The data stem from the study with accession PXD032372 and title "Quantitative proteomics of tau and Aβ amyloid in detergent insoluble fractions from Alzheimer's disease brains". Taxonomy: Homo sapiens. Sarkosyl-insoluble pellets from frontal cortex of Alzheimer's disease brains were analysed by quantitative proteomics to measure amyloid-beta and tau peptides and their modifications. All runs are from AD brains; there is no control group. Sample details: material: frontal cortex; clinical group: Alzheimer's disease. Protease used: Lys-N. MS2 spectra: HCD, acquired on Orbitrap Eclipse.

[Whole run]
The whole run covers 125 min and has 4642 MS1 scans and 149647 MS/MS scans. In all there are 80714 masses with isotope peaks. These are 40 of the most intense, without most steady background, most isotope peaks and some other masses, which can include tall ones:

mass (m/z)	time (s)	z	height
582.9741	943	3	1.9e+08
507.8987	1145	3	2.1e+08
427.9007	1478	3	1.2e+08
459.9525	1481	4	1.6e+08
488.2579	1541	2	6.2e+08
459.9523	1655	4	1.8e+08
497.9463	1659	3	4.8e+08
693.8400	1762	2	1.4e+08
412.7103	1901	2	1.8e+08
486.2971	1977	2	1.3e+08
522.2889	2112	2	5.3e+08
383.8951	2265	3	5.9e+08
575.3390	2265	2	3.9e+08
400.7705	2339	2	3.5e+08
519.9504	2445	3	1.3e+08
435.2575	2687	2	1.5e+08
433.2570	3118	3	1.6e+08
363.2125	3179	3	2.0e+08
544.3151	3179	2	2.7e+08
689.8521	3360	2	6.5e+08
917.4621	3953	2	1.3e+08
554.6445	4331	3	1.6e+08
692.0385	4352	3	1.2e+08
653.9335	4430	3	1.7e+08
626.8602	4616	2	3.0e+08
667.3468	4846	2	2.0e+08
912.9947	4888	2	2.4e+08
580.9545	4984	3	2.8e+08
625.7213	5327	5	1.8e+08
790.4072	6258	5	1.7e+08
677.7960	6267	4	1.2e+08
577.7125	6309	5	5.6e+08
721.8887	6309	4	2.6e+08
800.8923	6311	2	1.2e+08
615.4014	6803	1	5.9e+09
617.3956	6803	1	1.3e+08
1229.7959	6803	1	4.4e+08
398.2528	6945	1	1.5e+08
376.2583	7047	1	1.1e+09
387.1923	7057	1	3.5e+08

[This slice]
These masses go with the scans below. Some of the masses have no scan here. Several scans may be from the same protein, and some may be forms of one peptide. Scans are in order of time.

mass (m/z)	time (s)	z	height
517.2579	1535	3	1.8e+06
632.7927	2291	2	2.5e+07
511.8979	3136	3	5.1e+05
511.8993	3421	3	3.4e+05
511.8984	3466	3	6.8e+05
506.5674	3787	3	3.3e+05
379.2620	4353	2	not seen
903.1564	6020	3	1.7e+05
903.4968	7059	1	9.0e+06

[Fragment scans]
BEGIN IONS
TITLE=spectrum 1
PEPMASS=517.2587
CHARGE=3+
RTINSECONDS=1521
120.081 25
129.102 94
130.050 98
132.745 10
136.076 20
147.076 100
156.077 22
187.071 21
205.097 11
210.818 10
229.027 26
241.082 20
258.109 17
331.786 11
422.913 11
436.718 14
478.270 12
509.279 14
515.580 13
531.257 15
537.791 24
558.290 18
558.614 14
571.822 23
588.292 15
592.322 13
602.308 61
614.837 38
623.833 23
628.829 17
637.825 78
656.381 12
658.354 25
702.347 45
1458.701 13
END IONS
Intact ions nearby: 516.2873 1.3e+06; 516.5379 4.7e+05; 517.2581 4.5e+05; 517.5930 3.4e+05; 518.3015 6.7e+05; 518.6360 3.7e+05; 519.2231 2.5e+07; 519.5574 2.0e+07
Peak annotations: y1 147.076, b5 656.381, b8^2 509.279, b9^2 537.791, b10^2 602.308, b11^2 637.825, b12^2 702.347, y1-NH3 130.050, y2-H2O 258.109, GE internal 187.071, FG internal 205.097, immonium F 120.081
Matches:
1. KRKQN(deam)DVFGEAEQ (80%)
2. KRKQ(deam)NDVFGEAEQ (15%)
Too few site-determining ions to place the modification firmly.

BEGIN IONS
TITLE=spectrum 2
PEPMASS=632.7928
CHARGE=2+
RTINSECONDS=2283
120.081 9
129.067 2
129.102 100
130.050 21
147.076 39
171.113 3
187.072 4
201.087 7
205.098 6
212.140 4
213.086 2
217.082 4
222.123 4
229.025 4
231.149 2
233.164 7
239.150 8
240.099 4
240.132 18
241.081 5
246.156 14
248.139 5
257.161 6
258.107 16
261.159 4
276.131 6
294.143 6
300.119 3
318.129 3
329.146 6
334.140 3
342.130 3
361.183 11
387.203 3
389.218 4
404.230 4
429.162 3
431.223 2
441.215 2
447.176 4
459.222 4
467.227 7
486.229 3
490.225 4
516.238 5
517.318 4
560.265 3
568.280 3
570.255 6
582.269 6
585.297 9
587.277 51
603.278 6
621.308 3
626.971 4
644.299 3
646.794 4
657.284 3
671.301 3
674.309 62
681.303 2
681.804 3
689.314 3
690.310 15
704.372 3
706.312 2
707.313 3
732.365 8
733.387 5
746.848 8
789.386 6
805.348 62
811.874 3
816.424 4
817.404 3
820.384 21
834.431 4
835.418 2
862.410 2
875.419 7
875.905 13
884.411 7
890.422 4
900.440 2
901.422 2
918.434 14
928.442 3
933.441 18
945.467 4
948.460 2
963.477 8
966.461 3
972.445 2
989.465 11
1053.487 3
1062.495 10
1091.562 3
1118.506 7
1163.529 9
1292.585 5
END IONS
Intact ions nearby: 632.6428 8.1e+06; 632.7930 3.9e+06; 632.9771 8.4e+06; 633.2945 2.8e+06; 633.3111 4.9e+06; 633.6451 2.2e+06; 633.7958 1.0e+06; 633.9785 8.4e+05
Peak annotations: y1 147.076, b2 257.161, b4 486.229, b5 585.297, b6 732.365, b7 789.386, b8 918.434, b9 989.465, b10 1118.506, y1-H2O 129.067, y1-NH3 130.050, y2-H2O 258.107, y3-H2O 329.146, b2-H2O 239.150, b2-NH3 240.132, b9-NH3 972.445, a6 704.372, FGE internal 334.140, immonium F 120.081
Matches:
1. KQNDVFGEAEQ (99%)
Another precursor seems to contribute: KQFLSETEKMSPEDRA/3 at m/z 632.64, with y2 246.156, y3 361.183, b3 404.230, y4 490.225, y5 587.277, y6 674.309, b6 733.387, y7 805.348, b7 834.431, y8 933.441, b8 963.477, b9 1091.562, y10 1163.529

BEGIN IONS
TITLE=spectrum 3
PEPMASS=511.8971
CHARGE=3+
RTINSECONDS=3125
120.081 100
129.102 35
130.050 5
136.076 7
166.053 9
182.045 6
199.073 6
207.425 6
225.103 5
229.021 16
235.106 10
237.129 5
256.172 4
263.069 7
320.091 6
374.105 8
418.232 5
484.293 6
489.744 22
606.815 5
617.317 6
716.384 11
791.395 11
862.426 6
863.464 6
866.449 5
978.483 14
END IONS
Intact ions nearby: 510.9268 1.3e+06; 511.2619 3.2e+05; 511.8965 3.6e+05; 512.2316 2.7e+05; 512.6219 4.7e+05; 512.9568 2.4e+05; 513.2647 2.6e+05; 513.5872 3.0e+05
Peak annotations: y1 166.053, b7 716.384, b8 863.464, b9 978.483, b9^2 489.744, y2-NH3 263.069, immonium F 120.081
Matches:
1. KRMAGTAFDFENM(ox) (90%)

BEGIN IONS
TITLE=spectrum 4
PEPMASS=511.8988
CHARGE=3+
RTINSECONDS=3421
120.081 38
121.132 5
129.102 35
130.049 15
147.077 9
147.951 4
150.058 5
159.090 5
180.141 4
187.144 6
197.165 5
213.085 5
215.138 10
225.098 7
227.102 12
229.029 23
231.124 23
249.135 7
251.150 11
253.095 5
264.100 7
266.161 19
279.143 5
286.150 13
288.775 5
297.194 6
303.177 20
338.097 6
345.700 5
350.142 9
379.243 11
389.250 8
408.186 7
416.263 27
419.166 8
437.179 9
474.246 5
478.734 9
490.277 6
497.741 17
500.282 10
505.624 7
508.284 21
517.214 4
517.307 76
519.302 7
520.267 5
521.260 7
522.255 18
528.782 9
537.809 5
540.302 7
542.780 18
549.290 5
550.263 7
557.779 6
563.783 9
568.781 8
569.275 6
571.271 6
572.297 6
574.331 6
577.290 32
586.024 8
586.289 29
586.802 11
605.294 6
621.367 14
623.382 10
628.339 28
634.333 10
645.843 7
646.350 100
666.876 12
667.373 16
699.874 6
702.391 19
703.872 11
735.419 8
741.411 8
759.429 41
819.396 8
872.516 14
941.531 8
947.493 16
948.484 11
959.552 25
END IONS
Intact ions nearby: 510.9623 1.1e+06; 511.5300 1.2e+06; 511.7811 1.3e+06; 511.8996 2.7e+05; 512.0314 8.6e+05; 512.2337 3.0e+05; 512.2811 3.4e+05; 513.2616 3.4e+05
Peak annotations: y1 150.058, y2 264.100, b9^2 497.741, b10^2 571.271, immonium F 120.081
Matches:
1. KRM(ox)AGTAFDFENM (90%)
Another precursor seems to contribute: KHLEINPDHSIIETLRQ/4 at m/z 511.53, with y1 147.077, b2 266.161, y2 303.177, b3 379.243, y3 416.263, y4 517.307, y5 646.350, b6 735.419, y7 872.516, b8 947.493, y8 959.552

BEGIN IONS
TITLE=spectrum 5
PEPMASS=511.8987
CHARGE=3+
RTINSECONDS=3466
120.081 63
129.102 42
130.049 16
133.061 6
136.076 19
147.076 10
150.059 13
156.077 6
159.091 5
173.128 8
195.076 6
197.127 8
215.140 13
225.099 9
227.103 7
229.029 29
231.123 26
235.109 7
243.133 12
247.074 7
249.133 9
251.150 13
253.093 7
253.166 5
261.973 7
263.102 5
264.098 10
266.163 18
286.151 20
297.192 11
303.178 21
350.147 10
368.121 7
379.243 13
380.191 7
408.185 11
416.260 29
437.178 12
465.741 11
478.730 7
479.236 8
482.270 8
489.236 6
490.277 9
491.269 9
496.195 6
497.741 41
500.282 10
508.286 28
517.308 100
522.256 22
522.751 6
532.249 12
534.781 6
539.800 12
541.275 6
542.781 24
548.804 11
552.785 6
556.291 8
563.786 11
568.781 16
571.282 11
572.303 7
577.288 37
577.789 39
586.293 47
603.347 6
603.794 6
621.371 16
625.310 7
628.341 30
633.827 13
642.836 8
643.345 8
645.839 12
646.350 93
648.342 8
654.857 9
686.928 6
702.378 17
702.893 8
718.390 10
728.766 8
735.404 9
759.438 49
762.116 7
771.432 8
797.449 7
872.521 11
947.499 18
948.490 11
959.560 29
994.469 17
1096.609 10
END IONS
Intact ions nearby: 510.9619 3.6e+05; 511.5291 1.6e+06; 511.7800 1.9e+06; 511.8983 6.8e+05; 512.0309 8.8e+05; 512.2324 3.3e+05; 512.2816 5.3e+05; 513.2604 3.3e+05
The same precursor as scan 4. Recurring here: scan 4's b9^2, b10^2, y1 and y2.
Peak annotations: y1 150.059, y2 264.098, b9 994.469, b9^2 497.741, b10^2 571.282, y2-NH3 247.074, b4-H2O^2 243.133, b6-H2O 643.345, b9-NH3^2 489.236, immonium F 120.081
Matches:
1. KRM(ox)AGTAFDFENM (90%)
Another precursor seems to contribute: KHLEINPDHSIIETLRQ/4 at m/z 511.53, with y1 147.076, b2 266.163, y2 303.178, b3 379.243, y3 416.260, b4 508.286, y4 517.308, b5 621.371, y5 646.350, y6 759.438, y7 872.521, y9 1096.609

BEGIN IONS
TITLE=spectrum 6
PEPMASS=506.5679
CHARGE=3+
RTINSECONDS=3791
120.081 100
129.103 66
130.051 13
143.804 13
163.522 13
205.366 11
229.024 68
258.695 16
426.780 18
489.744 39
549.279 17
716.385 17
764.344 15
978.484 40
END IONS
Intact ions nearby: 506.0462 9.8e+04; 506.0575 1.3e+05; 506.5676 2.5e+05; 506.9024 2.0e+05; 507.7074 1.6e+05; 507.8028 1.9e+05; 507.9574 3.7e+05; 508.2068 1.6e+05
Against scan 3, the neutral mass is about 15.99 Da lighter. Shared peaks include scan 3's b7, b9 and b9^2.
Peak annotations: b7 716.385, b9 978.484, b9^2 489.744, immonium F 120.081
Matches:
1. KRMAGTAFDFENM (60%)

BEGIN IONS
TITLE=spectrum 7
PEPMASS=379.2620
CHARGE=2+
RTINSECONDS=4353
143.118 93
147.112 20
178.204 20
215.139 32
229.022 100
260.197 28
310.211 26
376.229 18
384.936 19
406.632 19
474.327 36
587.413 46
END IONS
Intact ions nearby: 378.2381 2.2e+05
Peak annotations: y1 147.112, y2 260.197, y4 474.327, y5 587.413, a2 143.118, IT internal 215.139
Matches:
1. LGITLIK (40%)
2. GLLTILK (10%)
3. GLITLIK (10%)
4. GLLTLLK (10%)

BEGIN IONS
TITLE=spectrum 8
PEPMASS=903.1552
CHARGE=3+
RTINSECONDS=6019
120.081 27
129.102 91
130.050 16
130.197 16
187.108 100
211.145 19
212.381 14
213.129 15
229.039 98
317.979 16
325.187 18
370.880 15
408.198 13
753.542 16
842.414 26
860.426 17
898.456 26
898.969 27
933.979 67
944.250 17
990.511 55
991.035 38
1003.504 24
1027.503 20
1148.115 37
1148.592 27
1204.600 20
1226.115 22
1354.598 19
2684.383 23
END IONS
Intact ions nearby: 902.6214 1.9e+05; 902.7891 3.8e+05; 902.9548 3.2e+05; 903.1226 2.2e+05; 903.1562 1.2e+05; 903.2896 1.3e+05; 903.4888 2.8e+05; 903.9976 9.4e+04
Peak annotations: y2 187.108, b16^2 898.456, b17^2 933.979, b18^2 990.511, b21^2 1148.115
Matches:
1. KEQALSTLQLEHTSTQALVSELLPA (60%)

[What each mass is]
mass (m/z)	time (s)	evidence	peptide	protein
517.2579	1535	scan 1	KRKQN(deam)DVFGEAEQ (site uncertain)	GDI1
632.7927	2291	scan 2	KQNDVFGEAEQ	GDI1
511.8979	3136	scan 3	KRMAGTAFDFENM(ox)	GDI1
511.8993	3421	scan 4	KRM(ox)AGTAFDFENM	GDI1
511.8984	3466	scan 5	KRM(ox)AGTAFDFENM	GDI1
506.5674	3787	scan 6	KRMAGTAFDFENM (uncertain)	GDI1, if the peptide is right
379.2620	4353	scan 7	LGITLIK (only a guess)	-
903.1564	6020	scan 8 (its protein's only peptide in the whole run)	KEQALSTLQLEHTSTQALVSELLPA (uncertain)	NUMA1, if the peptide is right (rests on one peptide)
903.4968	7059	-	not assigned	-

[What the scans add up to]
- Scans 1, 2, 3, 4 and 5: 3 peptides of Rab GDP dissociation inhibitor alpha (GDI1, P31150). These scans cover residues 422-447 of its 447 residues. Scan 6 may belong here too.